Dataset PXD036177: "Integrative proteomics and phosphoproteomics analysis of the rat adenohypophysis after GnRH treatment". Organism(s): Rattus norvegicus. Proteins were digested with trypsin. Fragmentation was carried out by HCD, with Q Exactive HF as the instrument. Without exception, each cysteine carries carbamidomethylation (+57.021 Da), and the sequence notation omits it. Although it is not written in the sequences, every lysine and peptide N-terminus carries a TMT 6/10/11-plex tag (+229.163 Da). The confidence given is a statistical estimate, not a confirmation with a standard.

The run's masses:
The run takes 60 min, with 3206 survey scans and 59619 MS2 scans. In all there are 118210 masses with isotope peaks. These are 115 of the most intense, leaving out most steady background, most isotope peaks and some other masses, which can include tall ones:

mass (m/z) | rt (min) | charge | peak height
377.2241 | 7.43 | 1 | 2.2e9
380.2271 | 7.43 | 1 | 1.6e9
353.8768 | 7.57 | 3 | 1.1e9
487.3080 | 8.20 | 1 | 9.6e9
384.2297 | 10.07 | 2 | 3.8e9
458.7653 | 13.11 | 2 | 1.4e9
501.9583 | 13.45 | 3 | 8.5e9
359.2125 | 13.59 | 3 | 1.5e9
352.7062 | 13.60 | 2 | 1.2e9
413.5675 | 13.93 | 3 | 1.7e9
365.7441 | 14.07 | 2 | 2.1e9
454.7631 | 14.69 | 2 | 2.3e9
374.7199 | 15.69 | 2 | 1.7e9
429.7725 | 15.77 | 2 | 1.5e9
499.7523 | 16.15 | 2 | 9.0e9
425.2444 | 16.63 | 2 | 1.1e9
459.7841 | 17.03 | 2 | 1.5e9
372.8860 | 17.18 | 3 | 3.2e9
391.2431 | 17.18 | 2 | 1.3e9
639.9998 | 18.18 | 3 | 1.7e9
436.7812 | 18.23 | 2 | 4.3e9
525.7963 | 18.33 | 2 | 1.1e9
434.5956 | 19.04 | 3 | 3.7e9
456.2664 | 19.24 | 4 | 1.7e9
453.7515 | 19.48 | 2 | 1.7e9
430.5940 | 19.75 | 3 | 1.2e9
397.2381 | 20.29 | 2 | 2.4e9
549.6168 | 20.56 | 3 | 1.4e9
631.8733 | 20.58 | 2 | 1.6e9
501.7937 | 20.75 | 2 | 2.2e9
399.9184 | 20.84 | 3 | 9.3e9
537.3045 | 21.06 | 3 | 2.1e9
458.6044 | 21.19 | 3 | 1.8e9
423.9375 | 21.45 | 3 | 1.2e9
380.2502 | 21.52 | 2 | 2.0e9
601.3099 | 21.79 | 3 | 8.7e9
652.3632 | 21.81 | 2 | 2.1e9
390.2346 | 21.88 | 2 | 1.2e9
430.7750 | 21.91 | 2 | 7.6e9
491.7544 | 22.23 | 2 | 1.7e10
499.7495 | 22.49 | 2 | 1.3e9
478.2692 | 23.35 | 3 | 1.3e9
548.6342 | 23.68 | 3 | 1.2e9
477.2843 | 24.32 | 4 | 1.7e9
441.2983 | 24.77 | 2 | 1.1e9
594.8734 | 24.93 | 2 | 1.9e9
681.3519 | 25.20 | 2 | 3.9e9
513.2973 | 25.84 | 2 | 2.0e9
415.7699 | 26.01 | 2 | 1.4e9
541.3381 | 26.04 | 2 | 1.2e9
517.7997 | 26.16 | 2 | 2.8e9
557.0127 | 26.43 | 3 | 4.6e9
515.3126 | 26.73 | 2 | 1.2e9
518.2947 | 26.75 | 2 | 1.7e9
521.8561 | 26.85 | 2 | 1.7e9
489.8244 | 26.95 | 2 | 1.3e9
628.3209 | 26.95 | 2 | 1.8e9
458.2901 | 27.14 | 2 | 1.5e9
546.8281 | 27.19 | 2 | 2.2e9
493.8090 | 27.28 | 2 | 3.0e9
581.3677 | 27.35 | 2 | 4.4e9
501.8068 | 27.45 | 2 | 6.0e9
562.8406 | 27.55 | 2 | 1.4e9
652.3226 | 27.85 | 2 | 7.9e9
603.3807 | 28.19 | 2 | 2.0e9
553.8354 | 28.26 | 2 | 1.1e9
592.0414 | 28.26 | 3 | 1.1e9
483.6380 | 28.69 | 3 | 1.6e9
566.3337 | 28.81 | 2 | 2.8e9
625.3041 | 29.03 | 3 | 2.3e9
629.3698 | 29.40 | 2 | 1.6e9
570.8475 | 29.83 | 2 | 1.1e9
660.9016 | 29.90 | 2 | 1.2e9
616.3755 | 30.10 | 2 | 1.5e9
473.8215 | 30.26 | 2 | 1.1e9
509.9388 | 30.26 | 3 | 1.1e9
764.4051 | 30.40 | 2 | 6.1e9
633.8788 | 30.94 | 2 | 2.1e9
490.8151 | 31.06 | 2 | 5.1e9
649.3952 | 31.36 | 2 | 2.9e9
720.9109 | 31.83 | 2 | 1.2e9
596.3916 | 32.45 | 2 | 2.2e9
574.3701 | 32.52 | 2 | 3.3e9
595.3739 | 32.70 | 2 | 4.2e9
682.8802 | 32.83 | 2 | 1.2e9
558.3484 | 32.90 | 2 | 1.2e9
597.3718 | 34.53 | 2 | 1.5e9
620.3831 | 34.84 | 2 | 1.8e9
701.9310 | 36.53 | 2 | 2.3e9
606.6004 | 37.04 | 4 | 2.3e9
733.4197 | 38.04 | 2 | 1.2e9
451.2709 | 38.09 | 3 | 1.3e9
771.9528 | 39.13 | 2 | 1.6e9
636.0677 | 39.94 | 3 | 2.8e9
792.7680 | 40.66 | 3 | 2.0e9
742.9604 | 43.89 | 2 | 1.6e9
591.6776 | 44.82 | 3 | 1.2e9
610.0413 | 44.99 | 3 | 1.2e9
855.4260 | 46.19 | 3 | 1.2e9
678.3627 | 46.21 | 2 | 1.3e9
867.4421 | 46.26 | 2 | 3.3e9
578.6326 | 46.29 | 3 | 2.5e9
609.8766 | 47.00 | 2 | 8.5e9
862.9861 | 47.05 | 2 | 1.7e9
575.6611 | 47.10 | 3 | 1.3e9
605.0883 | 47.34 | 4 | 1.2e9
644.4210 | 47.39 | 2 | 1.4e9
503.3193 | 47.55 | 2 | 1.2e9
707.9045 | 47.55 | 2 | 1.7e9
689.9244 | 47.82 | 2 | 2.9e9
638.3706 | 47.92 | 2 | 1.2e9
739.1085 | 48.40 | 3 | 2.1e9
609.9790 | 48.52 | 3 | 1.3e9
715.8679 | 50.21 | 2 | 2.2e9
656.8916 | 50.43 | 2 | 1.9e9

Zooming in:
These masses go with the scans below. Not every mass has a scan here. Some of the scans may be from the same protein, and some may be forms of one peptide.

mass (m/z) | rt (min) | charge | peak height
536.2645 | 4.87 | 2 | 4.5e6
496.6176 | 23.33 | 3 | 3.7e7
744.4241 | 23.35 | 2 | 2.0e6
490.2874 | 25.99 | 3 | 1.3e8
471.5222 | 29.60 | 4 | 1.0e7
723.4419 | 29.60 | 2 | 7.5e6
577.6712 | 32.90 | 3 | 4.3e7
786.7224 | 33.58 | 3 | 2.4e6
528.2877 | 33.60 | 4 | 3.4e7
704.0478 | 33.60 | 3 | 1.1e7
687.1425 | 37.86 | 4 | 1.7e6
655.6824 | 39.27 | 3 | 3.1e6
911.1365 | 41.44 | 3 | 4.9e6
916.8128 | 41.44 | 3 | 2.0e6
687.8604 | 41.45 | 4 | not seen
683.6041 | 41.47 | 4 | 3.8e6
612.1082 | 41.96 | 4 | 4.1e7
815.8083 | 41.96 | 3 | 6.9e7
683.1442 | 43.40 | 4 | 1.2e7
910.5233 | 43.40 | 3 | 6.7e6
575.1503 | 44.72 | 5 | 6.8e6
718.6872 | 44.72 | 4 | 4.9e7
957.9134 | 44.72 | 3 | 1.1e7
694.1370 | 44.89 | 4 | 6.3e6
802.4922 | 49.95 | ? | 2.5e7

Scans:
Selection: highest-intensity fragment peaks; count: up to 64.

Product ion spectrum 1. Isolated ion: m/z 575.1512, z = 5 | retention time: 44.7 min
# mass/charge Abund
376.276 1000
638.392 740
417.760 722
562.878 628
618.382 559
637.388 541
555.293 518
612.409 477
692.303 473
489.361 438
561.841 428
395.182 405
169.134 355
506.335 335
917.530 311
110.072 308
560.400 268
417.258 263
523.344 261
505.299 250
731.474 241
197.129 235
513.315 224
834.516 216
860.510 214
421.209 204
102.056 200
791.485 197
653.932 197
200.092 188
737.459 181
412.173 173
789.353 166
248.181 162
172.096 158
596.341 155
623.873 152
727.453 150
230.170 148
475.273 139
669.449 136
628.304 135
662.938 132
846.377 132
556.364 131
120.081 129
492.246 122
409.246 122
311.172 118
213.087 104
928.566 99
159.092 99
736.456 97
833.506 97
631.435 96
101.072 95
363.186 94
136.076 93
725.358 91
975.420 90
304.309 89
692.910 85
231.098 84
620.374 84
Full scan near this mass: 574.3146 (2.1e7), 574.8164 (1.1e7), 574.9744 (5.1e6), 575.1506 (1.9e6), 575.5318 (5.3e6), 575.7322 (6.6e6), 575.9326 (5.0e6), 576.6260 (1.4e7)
Fragment matches:
376.276,y1 +K
489.361,y2 +L
560.400,y3 +A
631.435,y4 +A
928.566,y7 +PEA
513.315,y8++ +P
561.841,y9++ +P
506.335,b5++
562.878,b6++ +L
612.409,b7++ +V
662.938,b8++ +T
727.453,b9++ +E
791.485,b10++ +Q
653.932,b8-H2O++
421.209,internal PPPE
492.246,internal PPPEA
101.072,imm Q
102.056,imm E
230.170,whole tag
Shortlist: {"KVEPVLVTEQPAPPPEAAALK": "99%"}
Protein: Kinectin 1 (Ktn1, A0A8I6A4W2)

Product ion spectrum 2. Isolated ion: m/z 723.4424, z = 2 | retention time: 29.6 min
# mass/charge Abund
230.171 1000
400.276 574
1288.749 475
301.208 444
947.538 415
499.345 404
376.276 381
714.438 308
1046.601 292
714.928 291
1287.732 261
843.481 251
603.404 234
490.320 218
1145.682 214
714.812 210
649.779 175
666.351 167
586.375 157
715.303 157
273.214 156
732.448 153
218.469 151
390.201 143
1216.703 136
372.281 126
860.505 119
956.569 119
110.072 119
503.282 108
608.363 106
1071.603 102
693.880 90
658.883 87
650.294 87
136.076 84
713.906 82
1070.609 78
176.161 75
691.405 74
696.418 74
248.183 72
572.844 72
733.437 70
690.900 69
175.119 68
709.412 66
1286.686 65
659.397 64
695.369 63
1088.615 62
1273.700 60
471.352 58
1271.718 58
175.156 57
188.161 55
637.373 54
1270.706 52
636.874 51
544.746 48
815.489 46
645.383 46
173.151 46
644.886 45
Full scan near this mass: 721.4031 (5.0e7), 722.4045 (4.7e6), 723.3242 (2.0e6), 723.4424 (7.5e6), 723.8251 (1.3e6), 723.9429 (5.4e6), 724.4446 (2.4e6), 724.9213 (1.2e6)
Fragment matches:
376.276,y1 +K
490.320,y2 +N
603.404,y3 +L
732.448,y4 +E
860.505,y5 +Q
947.538,y6 +S
1046.601,y7 +V
1145.682,y8 +V
301.208,b1 +A
400.276,b2 +V
499.345,b3 +V
586.375,b4 +S
714.438,b5 +Q
843.481,b6 +E
956.569,b7 +L
1070.609,b8 +N
273.214,a1
372.281,a2
471.352,a3
815.489,a6
714.928,precursor-NH3++
230.171,whole tag
1071.603,b8 isotope
Shortlist: {"AVVSQELNK": "99%"}
Protein: Sorting nexin 19 (Snx19, D3ZXB9)

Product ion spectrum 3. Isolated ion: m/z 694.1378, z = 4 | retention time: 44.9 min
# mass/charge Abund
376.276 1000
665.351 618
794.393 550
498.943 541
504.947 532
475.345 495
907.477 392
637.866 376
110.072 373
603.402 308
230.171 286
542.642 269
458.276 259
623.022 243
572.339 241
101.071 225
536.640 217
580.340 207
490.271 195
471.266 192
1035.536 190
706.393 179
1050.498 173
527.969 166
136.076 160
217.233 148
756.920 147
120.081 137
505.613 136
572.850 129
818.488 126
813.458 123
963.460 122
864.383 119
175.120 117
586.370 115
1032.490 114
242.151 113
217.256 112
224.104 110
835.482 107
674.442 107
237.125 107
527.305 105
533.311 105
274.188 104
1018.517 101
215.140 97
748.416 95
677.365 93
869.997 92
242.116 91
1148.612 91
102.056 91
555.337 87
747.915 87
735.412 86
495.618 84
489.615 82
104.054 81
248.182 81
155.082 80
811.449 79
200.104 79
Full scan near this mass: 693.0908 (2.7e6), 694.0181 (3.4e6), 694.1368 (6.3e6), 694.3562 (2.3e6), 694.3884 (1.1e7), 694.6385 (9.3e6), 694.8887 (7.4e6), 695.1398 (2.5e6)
Fragment matches:
376.276,y1 +K
665.351,y3 +CE
794.393,y4 +E
907.477,y5 +L
1035.536,y6 +Q
1148.612,y7 +L
572.339,b6++
637.866,b7++ +M
706.393,b8++ +H
471.266,b8+++
756.920,b9++ +T
504.947,b9+++
813.458,b10++ +L
542.642,b10+++
869.997,b11++ +L
580.340,b11+++
623.022,b12+++ +Q
1018.517,y6-NH3
747.915,b9-H2O++
215.140,internal TL
242.151,internal LQ
101.071,imm Q
102.056,imm E
104.054,imm M
110.072,imm H
230.171,whole tag
748.416,b9-H2O++ isotope
Shortlist: {"LKEANEMHTLLQLECEK": "99%"}
Protein: Kinectin 1 (Ktn1, A0A8I6A4W2)

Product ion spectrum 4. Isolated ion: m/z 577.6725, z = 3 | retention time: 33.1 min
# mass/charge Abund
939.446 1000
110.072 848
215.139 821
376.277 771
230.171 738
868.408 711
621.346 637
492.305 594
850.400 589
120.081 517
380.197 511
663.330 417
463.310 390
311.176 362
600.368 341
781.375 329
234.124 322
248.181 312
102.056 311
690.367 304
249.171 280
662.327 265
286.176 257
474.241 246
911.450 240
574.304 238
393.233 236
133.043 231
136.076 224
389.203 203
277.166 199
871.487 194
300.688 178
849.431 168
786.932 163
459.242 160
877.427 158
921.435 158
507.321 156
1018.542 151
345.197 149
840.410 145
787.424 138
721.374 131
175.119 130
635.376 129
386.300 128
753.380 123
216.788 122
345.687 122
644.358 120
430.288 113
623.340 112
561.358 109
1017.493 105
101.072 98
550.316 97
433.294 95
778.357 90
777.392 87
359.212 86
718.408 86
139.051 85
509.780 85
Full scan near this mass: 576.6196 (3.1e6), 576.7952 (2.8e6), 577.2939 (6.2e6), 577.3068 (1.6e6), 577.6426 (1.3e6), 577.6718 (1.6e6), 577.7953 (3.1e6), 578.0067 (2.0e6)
Fragment matches:
376.277,y1 +K
463.310,y2 +S
600.368,y3 +H
300.688,y3++
644.358,b4
871.487,b6 +LN
101.072,imm Q
110.072,imm H
120.081,imm F
230.171,whole tag
Shortlist: {"AQQSLNFIHSK": "99%"}
Protein: Kinectin 1 (Ktn1, A0A8I6A4W2)

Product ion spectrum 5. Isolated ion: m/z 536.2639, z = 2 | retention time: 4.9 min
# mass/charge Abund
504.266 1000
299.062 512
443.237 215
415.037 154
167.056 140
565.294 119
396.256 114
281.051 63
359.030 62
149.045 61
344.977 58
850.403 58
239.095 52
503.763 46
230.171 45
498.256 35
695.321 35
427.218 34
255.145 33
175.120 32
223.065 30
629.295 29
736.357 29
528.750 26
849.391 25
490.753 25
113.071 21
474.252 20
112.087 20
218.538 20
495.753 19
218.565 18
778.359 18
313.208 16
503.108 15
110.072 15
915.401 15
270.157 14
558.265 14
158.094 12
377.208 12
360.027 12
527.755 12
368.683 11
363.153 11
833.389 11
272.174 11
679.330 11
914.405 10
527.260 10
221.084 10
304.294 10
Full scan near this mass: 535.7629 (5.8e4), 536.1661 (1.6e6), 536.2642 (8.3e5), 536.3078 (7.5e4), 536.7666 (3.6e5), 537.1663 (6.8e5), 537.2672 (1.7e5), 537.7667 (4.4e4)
Fragment matches:
175.120,y1 +R
272.174,y2 +P
443.237,y5 +GGG
558.265,y6 +D
695.321,y7 +H
377.208,b1 +M[Oxidation]
629.295,b3 +HD
158.094,y1-NH3
255.145,y2-NH3
565.294,b3-CH4SO
736.357,b6-CH4SO
504.266,precursor-CH4SO++
527.260,precursor-H2O++
527.755,precursor-NH3++
110.072,imm H
112.087,imm R-NH3
230.171,whole tag
Shortlist: {"M[Oxidation]HDGGGPR": "75%", "something else": "25%"}
Protein: Deoxyguanosine kinase (Dguok, D3ZDE4), if the peptide is right

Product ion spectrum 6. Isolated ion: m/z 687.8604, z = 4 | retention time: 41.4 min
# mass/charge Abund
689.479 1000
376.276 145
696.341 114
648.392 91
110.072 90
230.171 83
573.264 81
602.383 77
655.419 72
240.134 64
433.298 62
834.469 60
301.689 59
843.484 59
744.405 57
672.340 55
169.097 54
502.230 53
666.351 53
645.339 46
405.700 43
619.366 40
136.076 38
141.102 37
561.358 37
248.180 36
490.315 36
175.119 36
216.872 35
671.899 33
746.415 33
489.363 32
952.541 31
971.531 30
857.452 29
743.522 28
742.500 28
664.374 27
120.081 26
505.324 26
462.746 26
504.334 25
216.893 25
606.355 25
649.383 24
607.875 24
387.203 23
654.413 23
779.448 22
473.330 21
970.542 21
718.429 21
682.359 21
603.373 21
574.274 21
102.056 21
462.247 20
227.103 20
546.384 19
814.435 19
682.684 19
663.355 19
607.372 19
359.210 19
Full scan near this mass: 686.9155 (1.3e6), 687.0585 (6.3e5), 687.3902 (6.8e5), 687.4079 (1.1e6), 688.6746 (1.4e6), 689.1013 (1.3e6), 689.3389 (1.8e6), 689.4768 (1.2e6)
Fragment matches:
376.276,y1 +K
505.324,y2 +E
602.383,y3 +P
301.689,y3++
746.415,y5 +GS
645.339,b5
744.405,b6 +V
843.484,b7 +V
102.056,imm E
230.171,whole tag
Shortlist: {"AAGDTVVIENNDISPEM[Oxidation]GSPEK selected as M+1": "30%", "something else": "70%"}
Protein: Kinectin 1 (Ktn1, A0A8I6A4W2), if the peptide is right

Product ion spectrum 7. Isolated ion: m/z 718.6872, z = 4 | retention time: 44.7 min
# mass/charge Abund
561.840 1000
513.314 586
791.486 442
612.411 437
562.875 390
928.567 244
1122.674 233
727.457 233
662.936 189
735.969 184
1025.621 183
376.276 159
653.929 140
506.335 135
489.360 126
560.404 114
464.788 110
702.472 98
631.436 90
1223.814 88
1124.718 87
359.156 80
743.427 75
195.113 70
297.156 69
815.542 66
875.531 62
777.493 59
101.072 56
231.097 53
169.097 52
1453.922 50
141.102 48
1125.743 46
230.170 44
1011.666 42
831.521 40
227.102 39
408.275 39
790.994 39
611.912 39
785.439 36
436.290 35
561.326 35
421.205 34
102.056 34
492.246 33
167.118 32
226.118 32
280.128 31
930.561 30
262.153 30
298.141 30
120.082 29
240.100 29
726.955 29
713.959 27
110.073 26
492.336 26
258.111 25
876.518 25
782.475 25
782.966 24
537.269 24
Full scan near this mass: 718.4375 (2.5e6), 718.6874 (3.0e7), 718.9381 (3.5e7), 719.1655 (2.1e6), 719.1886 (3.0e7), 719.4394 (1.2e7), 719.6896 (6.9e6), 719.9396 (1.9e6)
The same neutral mass as scan 1, at another charge and at about the same time. Recurring here: that scan's b10++, y1, y2, y3, y4, y7, y8++ and y9++.
Fragment matches:
376.276,y1 +K
489.360,y2 +L
560.404,y3 +A
631.436,y4 +A
702.472,y5 +A
831.521,y6 +E
928.567,y7 +P
464.788,y7++
1025.621,y8 +P
513.314,y8++
1122.674,y9 +P
561.840,y9++
815.542,b3 +KVE
408.275,b3++
1011.666,b5 +PV
506.335,b5++
562.875,b6++ +L
1223.814,b7 +V
612.411,b7++
662.936,b8++ +T
727.457,b9++ +E
791.486,b10++ +Q
875.531,b12++ +PA
653.929,b8-H2O++
782.475,b10-H2O++
782.966,b10-NH3++
141.102,internal PA-CO
167.118,internal PP-CO
169.097,internal PA
195.113,internal PP
226.118,internal QP
227.102,internal EP
231.097,internal TE
240.100,internal EQ-H2O
258.111,internal EQ
280.128,internal PEA-H2O
297.156,internal QPA
298.141,internal PEA
359.156,internal TEQ
492.246,internal PPPEA
537.269,internal PPEAAA
101.072,imm Q
102.056,imm E
230.170,whole tag
Shortlist: {"KVEPVLVTEQPAPPPEAAALK": "99%"}
Protein: Kinectin 1 (Ktn1, A0A8I6A4W2)

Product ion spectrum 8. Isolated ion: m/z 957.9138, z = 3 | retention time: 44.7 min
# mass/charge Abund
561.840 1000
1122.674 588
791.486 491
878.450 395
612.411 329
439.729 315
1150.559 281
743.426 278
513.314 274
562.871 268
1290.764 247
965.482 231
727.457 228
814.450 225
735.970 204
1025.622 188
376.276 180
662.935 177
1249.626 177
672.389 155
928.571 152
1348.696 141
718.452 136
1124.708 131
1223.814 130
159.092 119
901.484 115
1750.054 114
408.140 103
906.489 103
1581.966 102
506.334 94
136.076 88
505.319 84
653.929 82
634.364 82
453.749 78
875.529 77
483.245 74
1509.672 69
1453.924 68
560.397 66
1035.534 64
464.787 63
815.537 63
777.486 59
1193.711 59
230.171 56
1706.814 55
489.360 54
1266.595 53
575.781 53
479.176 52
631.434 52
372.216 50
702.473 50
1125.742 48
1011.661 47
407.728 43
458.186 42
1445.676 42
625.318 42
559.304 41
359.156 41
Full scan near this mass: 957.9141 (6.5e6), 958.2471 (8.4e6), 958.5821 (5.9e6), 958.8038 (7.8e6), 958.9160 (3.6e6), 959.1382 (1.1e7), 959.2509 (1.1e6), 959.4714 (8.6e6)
The same neutral mass as scan 1, in a different charge state and at about the same time. The peaks in common include that scan's b10++, y1, y2, y3, y4, y7, y8++ and y9++.
Fragment matches:
376.276,y1 +K
489.360,y2 +L
560.397,y3 +A
631.434,y4 +A
702.473,y5 +A
928.571,y7 +PE
464.787,y7++
1025.622,y8 +P
513.314,y8++
1122.674,y9 +P
561.840,y9++
1193.711,y10 +A
1290.764,y11 +P
815.537,b3 +KVE
1011.661,b5 +PV
506.334,b5++
562.871,b6++ +L
1223.814,b7 +V
612.411,b7++
662.935,b8++ +T
727.457,b9++ +E
1581.966,b10 +Q
791.486,b10++
1750.054,b12 +PA
875.529,b12++
653.929,b8-H2O++
718.452,b9-H2O++
359.156,internal TEQ
230.171,whole tag
Shortlist: {"KVEPVLVTEQPAPPPEAAALK": "99%"}
Protein: Kinectin 1 (Ktn1, A0A8I6A4W2)

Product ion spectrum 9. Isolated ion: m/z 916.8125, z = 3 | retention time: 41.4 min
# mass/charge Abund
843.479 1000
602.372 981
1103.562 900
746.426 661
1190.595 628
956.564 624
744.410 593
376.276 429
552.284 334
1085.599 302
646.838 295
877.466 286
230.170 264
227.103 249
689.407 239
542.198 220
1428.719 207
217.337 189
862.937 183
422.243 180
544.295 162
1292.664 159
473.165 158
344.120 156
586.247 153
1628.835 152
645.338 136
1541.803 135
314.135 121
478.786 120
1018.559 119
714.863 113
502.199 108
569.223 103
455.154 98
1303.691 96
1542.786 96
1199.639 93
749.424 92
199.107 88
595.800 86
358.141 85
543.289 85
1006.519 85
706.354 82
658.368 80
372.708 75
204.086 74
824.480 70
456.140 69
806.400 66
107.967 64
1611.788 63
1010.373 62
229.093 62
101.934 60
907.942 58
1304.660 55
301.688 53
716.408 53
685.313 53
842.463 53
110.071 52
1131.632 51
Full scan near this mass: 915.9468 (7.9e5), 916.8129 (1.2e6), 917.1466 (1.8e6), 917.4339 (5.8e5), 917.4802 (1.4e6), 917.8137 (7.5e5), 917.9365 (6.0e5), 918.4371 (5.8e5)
Fragment matches:
376.276,y1 +K
602.372,y3 +PE
301.688,y3++
689.407,y4 +S
746.426,y5 +G
877.466,y6 +M
544.295,b4
645.338,b5 +T
744.410,b6 +V
843.479,b7 +V
956.564,b8 +I
1085.599,b9 +E
1199.639,b10 +N
1428.719,b12 +ND
1541.803,b13 +I
1628.835,b14 +S
199.107,internal PE-CO
227.103,internal PE
229.093,internal NN
314.135,internal SPE
344.120,internal NND
473.165,internal ENND
230.170,whole tag
Shortlist: {"AAGDTVVIENNDISP[Oxidation]EMGSPEK selected as M+1": "90%"}
Protein: Kinectin 1 (Ktn1, A0A8I6A4W2)

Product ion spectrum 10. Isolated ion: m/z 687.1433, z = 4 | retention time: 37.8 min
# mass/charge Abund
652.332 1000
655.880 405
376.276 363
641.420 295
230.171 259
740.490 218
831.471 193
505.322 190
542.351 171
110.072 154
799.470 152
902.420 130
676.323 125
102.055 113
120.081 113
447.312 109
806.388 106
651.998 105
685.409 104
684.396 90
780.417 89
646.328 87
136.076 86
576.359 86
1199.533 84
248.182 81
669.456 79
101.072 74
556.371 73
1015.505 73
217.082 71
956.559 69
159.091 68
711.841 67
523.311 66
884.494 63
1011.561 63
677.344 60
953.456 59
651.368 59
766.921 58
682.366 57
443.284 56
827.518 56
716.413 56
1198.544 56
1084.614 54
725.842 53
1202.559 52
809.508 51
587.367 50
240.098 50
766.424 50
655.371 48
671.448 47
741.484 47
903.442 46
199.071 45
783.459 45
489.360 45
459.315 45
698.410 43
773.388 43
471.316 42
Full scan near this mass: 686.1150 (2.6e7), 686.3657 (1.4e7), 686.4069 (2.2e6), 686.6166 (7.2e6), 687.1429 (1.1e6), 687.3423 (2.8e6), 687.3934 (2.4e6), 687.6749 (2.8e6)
Fragment matches:
376.276,y1 +K
523.311,y2 +M[Oxidation]
651.368,y3 +Q
780.417,y4 +E
831.471,y10++
471.316,b2 +LQ
542.351,b3 +A
641.420,b4 +V
740.490,b5 +V
827.518,b6 +S
956.559,b7 +E
1084.614,b8 +Q
884.494,b12++
459.315,y2-CH4SO
587.367,y3-CH4SO
716.413,y4-CH4SO
799.470,y10-CH4SO++
809.508,b6-H2O
783.459,internal PNKDV
101.072,imm Q
102.055,imm E
230.171,whole tag
Shortlist: {"LQAVVSEQPNKDVVEQM[Oxidation]K": "99%"}
Protein: Kinectin 1 (Ktn1, A0A8I6A4W2)

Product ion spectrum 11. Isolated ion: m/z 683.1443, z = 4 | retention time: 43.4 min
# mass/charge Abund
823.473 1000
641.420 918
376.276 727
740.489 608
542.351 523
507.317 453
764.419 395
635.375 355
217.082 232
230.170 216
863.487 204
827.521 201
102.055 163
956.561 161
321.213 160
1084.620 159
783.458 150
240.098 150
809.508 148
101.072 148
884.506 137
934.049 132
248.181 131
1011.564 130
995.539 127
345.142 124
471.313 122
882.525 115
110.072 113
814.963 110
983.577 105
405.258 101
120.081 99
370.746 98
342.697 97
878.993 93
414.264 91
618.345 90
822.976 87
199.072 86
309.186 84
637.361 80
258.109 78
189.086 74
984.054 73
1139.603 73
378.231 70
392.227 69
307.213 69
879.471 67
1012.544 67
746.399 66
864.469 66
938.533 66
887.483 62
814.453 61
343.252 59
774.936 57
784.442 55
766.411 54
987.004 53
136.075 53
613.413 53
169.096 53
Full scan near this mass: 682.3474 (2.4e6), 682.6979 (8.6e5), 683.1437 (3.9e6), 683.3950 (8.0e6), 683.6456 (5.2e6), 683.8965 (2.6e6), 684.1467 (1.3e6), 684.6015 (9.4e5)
Relative to scan 10, this peptide measures about 16.00 Da lighter. The peaks in common include that scan's b3, b4, b5, b6, b7, b8, b12++ and y1. Moved by the same mass, divided by the ion's charge: scan 10's y2 to 507.317, y3 to 635.375, y4 to 764.419, y10++ to 823.473.
Fragment matches:
376.276,y1 +K
507.317,y2 +M
635.375,y3 +Q
764.419,y4 +E
863.487,y5 +V
823.473,y10++
995.539,y13++ +SEQ
343.252,b1 +L
471.313,b2 +Q
542.351,b3 +A
641.420,b4 +V
740.489,b5 +V
827.521,b6 +S
956.561,b7 +E
1084.620,b8 +Q
884.506,b12++
983.577,b14++ +VV
618.345,y3-NH3
814.963,y10-NH3++
878.993,y11-NH3++
809.508,b6-H2O
189.086,internal SE-CO
199.072,internal SE-H2O
217.082,internal SE
240.098,internal EQ-H2O
258.109,internal EQ
345.142,internal SEQ
783.458,internal PNKDV
882.525,internal PNKDVV
101.072,imm Q
102.055,imm E
230.170,whole tag
Shortlist: {"LQAVVSEQPNKDVVEQMK": "99%"}
Protein: Kinectin 1 (Ktn1, A0A8I6A4W2)

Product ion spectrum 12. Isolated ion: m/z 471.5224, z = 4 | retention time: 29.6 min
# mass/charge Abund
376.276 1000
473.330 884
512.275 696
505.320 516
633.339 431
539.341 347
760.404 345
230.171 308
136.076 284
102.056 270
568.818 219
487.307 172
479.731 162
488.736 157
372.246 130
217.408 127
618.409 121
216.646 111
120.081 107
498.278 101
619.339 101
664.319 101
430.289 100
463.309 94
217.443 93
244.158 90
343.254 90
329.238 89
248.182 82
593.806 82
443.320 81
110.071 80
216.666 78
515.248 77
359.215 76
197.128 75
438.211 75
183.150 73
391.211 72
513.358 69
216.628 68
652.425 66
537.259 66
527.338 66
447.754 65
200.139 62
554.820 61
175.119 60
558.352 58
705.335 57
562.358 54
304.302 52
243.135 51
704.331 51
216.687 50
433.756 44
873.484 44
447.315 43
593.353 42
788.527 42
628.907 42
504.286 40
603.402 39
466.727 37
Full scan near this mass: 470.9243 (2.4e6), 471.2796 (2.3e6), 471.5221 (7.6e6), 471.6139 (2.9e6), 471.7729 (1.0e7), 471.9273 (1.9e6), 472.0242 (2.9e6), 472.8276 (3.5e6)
Fragment matches:
376.276,y1 +K
505.320,y2 +E
618.409,y3 +L
359.215,b1 +E
391.211,b4++ +REH
447.754,b5++ +L
512.275,b6++ +E
568.818,b7++ +I
633.339,b8++ +E
487.307,y2-H2O
244.158,y2-H2O++
102.056,imm E
110.071,imm H
230.171,whole tag
Shortlist: {"EREHLEIELEK": "99%"}
Protein: Kinectin 1 (Ktn1, A0A8I6A4W2)

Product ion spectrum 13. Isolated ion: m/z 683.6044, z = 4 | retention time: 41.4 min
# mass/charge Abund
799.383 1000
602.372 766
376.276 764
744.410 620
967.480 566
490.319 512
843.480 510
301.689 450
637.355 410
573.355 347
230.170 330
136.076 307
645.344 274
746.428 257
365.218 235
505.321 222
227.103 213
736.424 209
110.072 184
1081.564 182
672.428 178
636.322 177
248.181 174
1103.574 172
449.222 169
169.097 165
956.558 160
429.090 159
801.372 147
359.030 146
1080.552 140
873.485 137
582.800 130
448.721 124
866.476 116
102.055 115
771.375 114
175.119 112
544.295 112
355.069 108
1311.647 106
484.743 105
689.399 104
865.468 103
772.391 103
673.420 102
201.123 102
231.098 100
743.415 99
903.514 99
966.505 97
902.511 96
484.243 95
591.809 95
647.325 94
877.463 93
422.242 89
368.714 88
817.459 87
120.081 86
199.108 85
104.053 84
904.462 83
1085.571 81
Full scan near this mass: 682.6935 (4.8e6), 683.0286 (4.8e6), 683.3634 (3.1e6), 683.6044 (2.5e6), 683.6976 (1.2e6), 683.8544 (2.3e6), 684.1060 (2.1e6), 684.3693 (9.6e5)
Fragment matches:
376.276,y1 +K
505.321,y2 +E
602.372,y3 +P
301.689,y3++
689.399,y4 +S
746.428,y5 +G
877.463,y6 +M
1103.574,y8 +PE
544.295,b4
645.344,b5 +T
744.410,b6 +V
843.480,b7 +V
956.558,b8 +I
1085.571,y8-H2O
102.055,imm E
104.053,imm M
230.170,whole tag
Shortlist: {"AAGDTVVIENNDISPEMGSPEK": "99%"}
Protein: Kinectin 1 (Ktn1, A0A8I6A4W2)

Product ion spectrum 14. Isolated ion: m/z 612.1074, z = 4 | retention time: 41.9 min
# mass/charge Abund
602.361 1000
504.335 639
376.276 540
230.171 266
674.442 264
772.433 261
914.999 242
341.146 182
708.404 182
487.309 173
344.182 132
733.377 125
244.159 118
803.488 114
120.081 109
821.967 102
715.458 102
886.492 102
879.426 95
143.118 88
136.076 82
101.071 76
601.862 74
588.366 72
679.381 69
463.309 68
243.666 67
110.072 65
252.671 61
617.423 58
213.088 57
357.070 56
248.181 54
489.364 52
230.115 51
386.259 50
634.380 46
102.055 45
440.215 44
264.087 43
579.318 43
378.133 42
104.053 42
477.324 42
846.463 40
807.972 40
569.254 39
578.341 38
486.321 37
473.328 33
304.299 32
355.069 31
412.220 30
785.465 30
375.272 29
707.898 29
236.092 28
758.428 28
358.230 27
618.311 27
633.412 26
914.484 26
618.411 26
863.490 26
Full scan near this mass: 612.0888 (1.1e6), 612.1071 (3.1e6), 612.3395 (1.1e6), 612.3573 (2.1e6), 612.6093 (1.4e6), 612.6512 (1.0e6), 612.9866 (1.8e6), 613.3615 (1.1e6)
Fragment matches:
376.276,y1 +K
504.335,y2 +Q
252.671,y2++
617.423,y3 +I
674.442,y4 +G
803.488,y5 +E
386.259,b2 +GV
487.309,b3 +T
733.377,b5 +DM
846.463,b6 +I
602.361,b7++ +K
708.404,b9++ +PD
772.433,b10++ +Q
821.967,b11++ +V
886.492,b12++ +E
914.999,b13++ +G
486.321,y2-H2O
244.159,y2-NH3++
213.088,internal PD
341.146,internal PDQ
440.215,internal PDQV
569.254,internal PDQVE
101.071,imm Q
102.055,imm E
104.053,imm M
230.171,whole tag
Shortlist: {"GVTDMIKPDQVEGIQK": "99%"}
Protein: Kinectin 1 (Ktn1, A0A8I6A4W2)

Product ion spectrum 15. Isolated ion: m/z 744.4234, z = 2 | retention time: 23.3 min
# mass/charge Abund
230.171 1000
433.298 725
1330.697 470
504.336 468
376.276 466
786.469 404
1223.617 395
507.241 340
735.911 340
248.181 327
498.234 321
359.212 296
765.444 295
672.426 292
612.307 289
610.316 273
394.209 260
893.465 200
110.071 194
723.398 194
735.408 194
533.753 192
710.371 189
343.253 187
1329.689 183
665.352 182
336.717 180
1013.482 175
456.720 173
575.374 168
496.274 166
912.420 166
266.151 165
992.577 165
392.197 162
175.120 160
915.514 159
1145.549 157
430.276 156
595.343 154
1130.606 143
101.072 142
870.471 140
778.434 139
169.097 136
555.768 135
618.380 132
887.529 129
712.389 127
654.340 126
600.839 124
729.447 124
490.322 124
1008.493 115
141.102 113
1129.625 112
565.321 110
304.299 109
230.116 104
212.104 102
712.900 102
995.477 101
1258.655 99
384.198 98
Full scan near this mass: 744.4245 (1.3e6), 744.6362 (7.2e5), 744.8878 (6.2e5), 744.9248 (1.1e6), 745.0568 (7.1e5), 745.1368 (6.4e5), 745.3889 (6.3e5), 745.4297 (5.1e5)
Fragment matches:
376.276,y1 +K
490.322,y2 +N
618.380,y3 +Q
765.444,y4 +F
992.577,y6 +NI
1129.625,y7 +H
565.321,y7++
359.212,b1 +E
496.274,b2 +H
610.316,b3 +N
723.398,b4 +I
870.471,b5 +F
735.408,precursor-H2O++
735.911,precursor-NH3++
101.072,imm Q
110.071,imm H
230.171,whole tag
Shortlist: {"EHNIFQNK": "99%"}
Protein: Kinectin 1 (Ktn1, A0A8I6A4W2)
Further peaks fit a co-eluting peptide: TEGHEETPLPPAQSQTQEGGPAAGK [z=4] - y2 433.298, y3 504.336, y4 575.374, b4 654.340, y5 672.426, y6 729.447, y7 786.469, y8 915.514, b7 1013.482, b9 1223.617

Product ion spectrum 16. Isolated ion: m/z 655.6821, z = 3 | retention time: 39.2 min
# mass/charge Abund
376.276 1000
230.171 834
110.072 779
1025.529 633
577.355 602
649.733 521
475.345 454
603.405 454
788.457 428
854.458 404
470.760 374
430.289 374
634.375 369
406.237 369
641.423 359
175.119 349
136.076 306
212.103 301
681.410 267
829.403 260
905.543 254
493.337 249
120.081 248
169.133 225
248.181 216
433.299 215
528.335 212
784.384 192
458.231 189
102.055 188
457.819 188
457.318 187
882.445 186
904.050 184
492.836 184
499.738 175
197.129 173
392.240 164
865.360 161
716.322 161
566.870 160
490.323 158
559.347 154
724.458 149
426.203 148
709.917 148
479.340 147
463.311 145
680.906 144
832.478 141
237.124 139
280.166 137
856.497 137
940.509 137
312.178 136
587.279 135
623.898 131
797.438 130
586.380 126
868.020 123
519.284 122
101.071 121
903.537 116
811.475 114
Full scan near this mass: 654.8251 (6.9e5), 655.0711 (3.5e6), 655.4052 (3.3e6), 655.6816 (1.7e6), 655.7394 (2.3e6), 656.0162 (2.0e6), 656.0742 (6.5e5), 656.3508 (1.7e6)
Fragment matches:
175.119,y1 +R
458.231,y4 +PAD
587.279,y5 +E
716.322,y6 +E
829.403,y7 +L
1025.529,y9 +PV
490.323,b2 +IF
577.355,b3 +S
811.475,b5 +PH
406.237,b5++
940.509,b6 +E
470.760,b6++
519.284,b7++ +P
559.347,b3-H2O
102.055,imm E
110.072,imm H
120.081,imm F
230.171,whole tag
Shortlist: {"IFSPHEPVLEEPADR": "99%"}
Protein: Adenosine deaminase, RNA-specific, B1 (Adarb1, A0A0G2JUX0)
Further peaks fit a co-eluting peptide: GQILM[Oxidation]PNIGYGSNK [z=3] - y1 376.276, b3 528.335, y4 634.375, b4 641.423, b5 788.457, y5 797.438, y6 854.458

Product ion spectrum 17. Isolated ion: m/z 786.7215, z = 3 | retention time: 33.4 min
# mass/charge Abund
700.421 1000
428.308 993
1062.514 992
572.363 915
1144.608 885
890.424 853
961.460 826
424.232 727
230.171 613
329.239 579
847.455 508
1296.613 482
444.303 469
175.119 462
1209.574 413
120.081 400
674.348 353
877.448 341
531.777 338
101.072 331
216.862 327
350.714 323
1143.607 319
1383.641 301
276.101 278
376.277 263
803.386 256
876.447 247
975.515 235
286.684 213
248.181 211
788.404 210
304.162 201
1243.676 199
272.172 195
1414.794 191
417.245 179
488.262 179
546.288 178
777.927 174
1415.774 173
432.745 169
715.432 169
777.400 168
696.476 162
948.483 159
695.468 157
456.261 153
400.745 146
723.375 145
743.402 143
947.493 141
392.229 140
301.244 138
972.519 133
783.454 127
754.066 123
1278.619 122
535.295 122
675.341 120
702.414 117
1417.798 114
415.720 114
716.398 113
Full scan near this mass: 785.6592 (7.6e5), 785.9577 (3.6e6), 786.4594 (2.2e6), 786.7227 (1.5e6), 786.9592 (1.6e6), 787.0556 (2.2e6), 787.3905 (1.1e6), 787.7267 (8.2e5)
Fragment matches:
175.119,y1 +R
304.162,y2 +E
417.245,y3 +L
546.288,y4 +E
674.348,y5 +Q
803.386,y6 +E
890.424,y7 +S
961.460,y8 +A
1062.514,y9 +T
1209.574,y10 +F
1296.613,y11 +S
1383.641,y12 +S
444.303,b2 +TI
572.363,b3 +Q
700.421,b4 +Q
847.455,b5 +M[Oxidation]
975.515,b6 +Q
783.454,b5-CH4SO
276.101,internal QM[Oxidation]
101.072,imm Q
120.081,imm F
230.171,whole tag
Shortlist: {"TIQQM[Oxidation]QSSFTASEQELER": "99%"}
Protein: Kinectin 1 (Ktn1, A0A8I6A4W2)

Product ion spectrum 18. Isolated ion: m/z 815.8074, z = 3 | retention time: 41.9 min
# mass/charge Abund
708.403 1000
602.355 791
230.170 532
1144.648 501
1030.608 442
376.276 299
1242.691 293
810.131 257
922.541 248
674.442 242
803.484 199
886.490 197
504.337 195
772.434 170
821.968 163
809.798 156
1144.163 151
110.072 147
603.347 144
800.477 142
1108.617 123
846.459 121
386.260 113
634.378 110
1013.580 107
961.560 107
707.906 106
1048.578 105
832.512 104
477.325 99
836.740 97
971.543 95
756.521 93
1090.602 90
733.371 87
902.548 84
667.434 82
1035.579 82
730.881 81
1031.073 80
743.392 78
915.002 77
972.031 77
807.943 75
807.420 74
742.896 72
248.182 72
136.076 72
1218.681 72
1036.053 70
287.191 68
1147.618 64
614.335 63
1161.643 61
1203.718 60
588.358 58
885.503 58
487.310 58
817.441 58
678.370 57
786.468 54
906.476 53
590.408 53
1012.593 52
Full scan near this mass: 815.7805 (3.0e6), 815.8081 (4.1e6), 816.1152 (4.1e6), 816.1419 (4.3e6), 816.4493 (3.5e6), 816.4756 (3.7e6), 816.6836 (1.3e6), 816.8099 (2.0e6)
Same neutral mass as scan 14, in a different charge state and at about the same time. The peaks in common include that scan's b10++, b11++, b12++, b13++, y1, y2, y4 and y5.
Fragment matches:
376.276,y1 +K
504.337,y2 +Q
674.442,y4 +GI
803.484,y5 +E
902.548,y6 +V
1030.608,y7 +Q
1242.691,y9 +PD
800.477,y10++ +K
922.541,y12++ +MI
287.191,b1 +G
386.260,b2 +V
487.310,b3 +T
733.371,b5 +DM
846.459,b6 +I
1203.718,b7 +K
708.403,b9++ +PD
772.434,b10++ +Q
821.968,b11++ +V
886.490,b12++ +E
915.002,b13++ +G
971.543,b14++ +I
1035.579,b15++ +Q
1012.593,y7-H2O
1013.580,y7-NH3
906.476,b13-NH3++
809.798,precursor-H2O+++
810.131,precursor-NH3+++
230.170,whole tag
Shortlist: {"GVTDMIKPDQVEGIQK": "99%"}
Protein: Kinectin 1 (Ktn1, A0A8I6A4W2)

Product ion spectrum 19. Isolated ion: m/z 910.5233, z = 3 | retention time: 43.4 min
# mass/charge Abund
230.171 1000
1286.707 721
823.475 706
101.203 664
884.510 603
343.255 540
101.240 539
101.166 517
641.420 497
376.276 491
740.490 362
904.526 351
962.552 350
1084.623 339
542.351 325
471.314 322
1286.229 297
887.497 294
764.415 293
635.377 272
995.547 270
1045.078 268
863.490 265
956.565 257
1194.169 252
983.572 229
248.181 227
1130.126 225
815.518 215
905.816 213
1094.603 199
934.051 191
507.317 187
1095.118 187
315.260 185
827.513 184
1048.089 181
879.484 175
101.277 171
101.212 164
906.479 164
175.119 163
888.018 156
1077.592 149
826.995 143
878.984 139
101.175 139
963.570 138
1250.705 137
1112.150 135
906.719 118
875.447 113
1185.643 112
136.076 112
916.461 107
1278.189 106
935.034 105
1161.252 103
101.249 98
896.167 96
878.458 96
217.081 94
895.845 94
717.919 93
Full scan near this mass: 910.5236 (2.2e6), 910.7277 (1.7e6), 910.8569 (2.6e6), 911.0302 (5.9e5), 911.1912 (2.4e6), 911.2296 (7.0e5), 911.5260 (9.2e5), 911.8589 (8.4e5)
Same neutral mass as scan 11, at another charge and at about the same time. Shared peaks include that scan's b14++, y1, y2, y3, y4, y5, y10++ and y13++.
Fragment matches:
376.276,y1 +K
507.317,y2 +M
635.377,y3 +Q
764.415,y4 +E
863.490,y5 +V
962.552,y6 +V
1077.592,y7 +D
717.919,y8++ +K
823.475,y10++ +PN
887.497,y11++ +Q
995.547,y13++ +SE
1045.078,y14++ +V
1094.603,y15++ +V
1130.126,y16++ +A
1194.169,y17++ +Q
343.255,b1 +L
471.314,b2 +Q
542.351,b3 +A
641.420,b4 +V
740.490,b5 +V
827.513,b6 +S
956.565,b7 +E
1084.623,b8 +Q
826.995,b11++ +PNK
884.510,b12++ +D
934.051,b13++ +V
983.572,b14++ +V
1048.089,b15++ +E
878.984,y11-NH3++
1185.643,y17-NH3++
315.260,a1
904.526,precursor-H2O+++
217.081,internal SE
230.171,whole tag
879.484,y11-NH3++ isotope
Shortlist: {"LQAVVSEQPNKDVVEQMK": "99%"}
Protein: Kinectin 1 (Ktn1, A0A8I6A4W2)

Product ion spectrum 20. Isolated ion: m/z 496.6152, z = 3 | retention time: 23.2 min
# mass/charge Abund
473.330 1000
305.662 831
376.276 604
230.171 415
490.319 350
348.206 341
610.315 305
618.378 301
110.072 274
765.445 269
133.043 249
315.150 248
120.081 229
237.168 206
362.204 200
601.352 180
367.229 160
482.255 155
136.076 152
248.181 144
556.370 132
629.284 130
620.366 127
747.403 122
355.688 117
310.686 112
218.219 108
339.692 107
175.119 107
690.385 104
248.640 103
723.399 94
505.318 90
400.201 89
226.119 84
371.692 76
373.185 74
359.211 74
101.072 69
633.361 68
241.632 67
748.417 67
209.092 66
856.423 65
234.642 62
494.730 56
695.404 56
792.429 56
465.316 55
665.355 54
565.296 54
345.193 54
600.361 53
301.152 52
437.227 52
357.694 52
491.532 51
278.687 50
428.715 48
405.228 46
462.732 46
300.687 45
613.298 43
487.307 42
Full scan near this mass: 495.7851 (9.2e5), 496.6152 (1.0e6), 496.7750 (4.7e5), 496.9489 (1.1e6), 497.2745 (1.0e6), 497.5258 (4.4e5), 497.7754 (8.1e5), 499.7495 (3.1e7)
The same neutral mass as scan 15, at another charge and at about the same time. Shared peaks include scan 15's b1, b3, b4, y1, y2, y3 and y4.
Fragment matches:
376.276,y1 +K
490.319,y2 +N
618.378,y3 +Q
765.445,y4 +F
359.211,b1 +E
248.640,b2++ +H
610.315,b3 +N
305.662,b3++
723.399,b4 +I
362.204,b4++
601.352,y3-NH3
748.417,y4-NH3
695.404,a4
101.072,imm Q
110.072,imm H
120.081,imm F
230.171,whole tag
Shortlist: {"EHNIFQNK": "90%"}
Protein: Kinectin 1 (Ktn1, A0A8I6A4W2)

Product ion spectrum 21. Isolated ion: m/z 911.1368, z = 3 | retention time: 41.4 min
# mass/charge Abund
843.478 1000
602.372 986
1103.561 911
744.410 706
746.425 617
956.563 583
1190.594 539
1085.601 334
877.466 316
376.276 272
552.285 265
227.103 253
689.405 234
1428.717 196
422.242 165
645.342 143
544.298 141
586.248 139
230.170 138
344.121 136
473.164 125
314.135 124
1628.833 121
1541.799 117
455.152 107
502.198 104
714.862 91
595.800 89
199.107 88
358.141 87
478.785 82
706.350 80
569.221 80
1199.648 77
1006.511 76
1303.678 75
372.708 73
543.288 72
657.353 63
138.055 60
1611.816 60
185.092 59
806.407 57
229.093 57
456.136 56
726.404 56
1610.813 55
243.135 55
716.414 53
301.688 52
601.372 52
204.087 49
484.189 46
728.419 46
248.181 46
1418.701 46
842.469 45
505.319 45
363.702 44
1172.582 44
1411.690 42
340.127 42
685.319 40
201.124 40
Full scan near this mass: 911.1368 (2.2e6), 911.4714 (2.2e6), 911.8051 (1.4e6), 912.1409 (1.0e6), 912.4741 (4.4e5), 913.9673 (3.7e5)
Same neutral mass as scan 13, at another charge and at about the same time. Recurring here: scan 13's y1, y2, y3, y3++, y4, y5, y6 and y8.
Fragment matches:
376.276,y1 +K
505.319,y2 +E
602.372,y3 +P
301.688,y3++
689.405,y4 +S
746.425,y5 +G
877.466,y6 +M
1006.511,y7 +E
1103.561,y8 +P
552.285,y8++
1190.594,y9 +S
595.800,y9++
1303.678,y10 +I
1418.701,y11 +D
544.298,b4
645.342,b5 +T
744.410,b6 +V
843.478,b7 +V
956.563,b8 +I
1085.601,b9 +E
1199.648,b10 +N
1428.717,b12 +ND
1541.799,b13 +I
1628.833,b14 +S
728.419,y5-H2O
1172.582,y9-H2O
726.404,b6-H2O
1411.690,b12-NH3
1610.813,b14-H2O
1611.816,b14-NH3
716.414,a6
185.092,internal SP
199.107,internal PE-CO
201.124,internal TV
227.103,internal PE
229.093,internal NN
243.135,internal IE
314.135,internal SPE
344.121,internal NND
358.141,internal PEM
473.164,internal ENND
502.198,internal PEMGS
230.170,whole tag
Shortlist: {"AAGDTVVIENNDISPEMGSPEK": "99%"}
Protein: Kinectin 1 (Ktn1, A0A8I6A4W2)

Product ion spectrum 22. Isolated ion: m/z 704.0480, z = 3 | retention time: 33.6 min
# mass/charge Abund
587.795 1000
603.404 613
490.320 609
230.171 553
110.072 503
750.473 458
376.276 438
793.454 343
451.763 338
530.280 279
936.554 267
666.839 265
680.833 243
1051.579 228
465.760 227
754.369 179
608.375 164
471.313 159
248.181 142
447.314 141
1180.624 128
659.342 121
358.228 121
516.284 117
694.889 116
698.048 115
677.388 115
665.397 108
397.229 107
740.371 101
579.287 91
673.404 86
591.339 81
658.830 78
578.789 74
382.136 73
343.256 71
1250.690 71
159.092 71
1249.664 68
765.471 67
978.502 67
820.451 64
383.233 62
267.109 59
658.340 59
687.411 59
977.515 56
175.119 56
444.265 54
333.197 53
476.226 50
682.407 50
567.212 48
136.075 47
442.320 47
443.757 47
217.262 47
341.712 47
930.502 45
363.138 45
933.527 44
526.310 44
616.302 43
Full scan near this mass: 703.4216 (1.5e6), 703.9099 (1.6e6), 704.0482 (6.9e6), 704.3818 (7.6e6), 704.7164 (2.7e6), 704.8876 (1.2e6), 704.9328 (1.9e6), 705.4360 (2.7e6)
Fragment matches:
376.276,y1 +K
490.320,y2 +N
603.404,y3 +I
750.473,y4 +F
936.554,y5 +W
1051.579,y6 +D
1180.624,y7 +E
659.342,y8++ +H
358.228,b1 +Q
471.313,b2 +L
608.375,b3 +H
665.397,b4 +G
333.197,b4++
793.454,b5 +Q
397.229,b5++
465.760,b6++ +H
530.280,b7++ +E
587.795,b8++ +D
680.833,b9++ +W
754.369,b10++ +F
578.789,b8-H2O++
579.287,b8-NH3++
698.048,precursor-H2O+++
267.109,internal HE
382.136,internal HED
110.072,imm H
159.092,imm W
230.171,whole tag
Shortlist: {"QLHGQHEDWFINK": "99%"}
Protein: Deoxyguanosine kinase (Dguok, D3ZDE4)

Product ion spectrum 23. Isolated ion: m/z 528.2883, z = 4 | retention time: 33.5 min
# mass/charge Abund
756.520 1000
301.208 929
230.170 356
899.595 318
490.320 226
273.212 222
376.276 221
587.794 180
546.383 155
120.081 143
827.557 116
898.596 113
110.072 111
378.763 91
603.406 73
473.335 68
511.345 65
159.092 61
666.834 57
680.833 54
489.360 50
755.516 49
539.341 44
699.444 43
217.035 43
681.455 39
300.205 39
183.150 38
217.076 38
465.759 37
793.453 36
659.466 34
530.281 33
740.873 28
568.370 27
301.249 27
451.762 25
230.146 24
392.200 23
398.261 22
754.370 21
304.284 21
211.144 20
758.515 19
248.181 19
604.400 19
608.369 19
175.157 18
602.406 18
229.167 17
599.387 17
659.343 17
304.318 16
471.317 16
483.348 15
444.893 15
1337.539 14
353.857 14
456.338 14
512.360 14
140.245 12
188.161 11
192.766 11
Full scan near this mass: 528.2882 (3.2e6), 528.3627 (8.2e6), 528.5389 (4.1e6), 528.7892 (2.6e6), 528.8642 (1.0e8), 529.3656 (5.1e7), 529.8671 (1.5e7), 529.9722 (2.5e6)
Same neutral mass as scan 22, in a different charge state and at about the same time. The peaks in common include that scan's b7++, b8++, b9++, b10++, y1, y2, y3 and y8++.
Fragment matches:
376.276,y1 +K
490.320,y2 +N
603.406,y3 +I
659.343,y8++
471.317,b2 +QL
608.369,b3 +H
793.453,b5 +GQ
465.759,b6++ +H
530.281,b7++ +E
353.857,b7+++
587.794,b8++ +D
392.200,b8+++
680.833,b9++ +W
754.370,b10++ +F
110.072,imm H
120.081,imm F
159.092,imm W
230.170,whole tag
Shortlist: {"QLHGQHEDWFINK": "99%"}
Protein: Deoxyguanosine kinase (Dguok, D3ZDE4)

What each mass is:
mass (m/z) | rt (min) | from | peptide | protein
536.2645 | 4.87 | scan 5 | M[Oxidation]HDGGGPR (uncertain) | Dguok, if the peptide is right
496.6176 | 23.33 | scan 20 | EHNIFQNK | Ktn1
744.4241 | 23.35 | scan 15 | EHNIFQNK | Ktn1
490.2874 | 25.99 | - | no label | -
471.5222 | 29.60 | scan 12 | EREHLEIELEK | Ktn1
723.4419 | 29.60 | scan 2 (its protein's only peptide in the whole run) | AVVSQELNK | Snx19 (rests on one peptide)
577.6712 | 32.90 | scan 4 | AQQSLNFIHSK | Ktn1
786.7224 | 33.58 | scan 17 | TIQQM[Oxidation]QSSFTASEQELER | Ktn1
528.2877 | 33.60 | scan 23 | QLHGQHEDWFINK | Dguok
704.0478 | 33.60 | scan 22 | QLHGQHEDWFINK | Dguok
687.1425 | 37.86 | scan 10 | LQAVVSEQPNKDVVEQM[Oxidation]K | Ktn1
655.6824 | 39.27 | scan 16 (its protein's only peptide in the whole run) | IFSPHEPVLEEPADR | Adarb1 (rests on one peptide)
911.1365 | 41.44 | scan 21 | AAGDTVVIENNDISPEMGSPEK | Ktn1
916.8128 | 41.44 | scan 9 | AAGDTVVIENNDISP[Oxidation]EMGSPEK selected as M+1 | Ktn1
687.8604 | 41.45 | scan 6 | AAGDTVVIENNDISPEM[Oxidation]GSPEK selected as M+1 (only a guess) | Ktn1, if the peptide is right
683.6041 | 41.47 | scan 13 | AAGDTVVIENNDISPEMGSPEK | Ktn1
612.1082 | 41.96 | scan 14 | GVTDMIKPDQVEGIQK | Ktn1
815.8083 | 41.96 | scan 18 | GVTDMIKPDQVEGIQK | Ktn1
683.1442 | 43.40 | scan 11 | LQAVVSEQPNKDVVEQMK | Ktn1
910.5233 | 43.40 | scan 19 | LQAVVSEQPNKDVVEQMK | Ktn1
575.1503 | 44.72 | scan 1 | KVEPVLVTEQPAPPPEAAALK | Ktn1
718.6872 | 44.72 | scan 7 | KVEPVLVTEQPAPPPEAAALK | Ktn1
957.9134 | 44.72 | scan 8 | KVEPVLVTEQPAPPPEAAALK | Ktn1
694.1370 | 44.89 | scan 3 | LKEANEMHTLLQLECEK | Ktn1
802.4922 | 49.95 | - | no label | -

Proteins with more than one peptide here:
- Scans 1, 3, 4, 7, 8, 9, 10, 11, 12, 13, 14, 15, 17, 18, 19, 20 and 21: 9 peptides of Kinectin 1 (Ktn1, A0A8I6A4W2). These scans cover residues 142-162, 252-267, 388-395, 719-736, 1096-1112, 1148-1165, 1179-1189, 1260-1270 and 1275-1296 of its 1325 residues. Scan 6 may belong here too.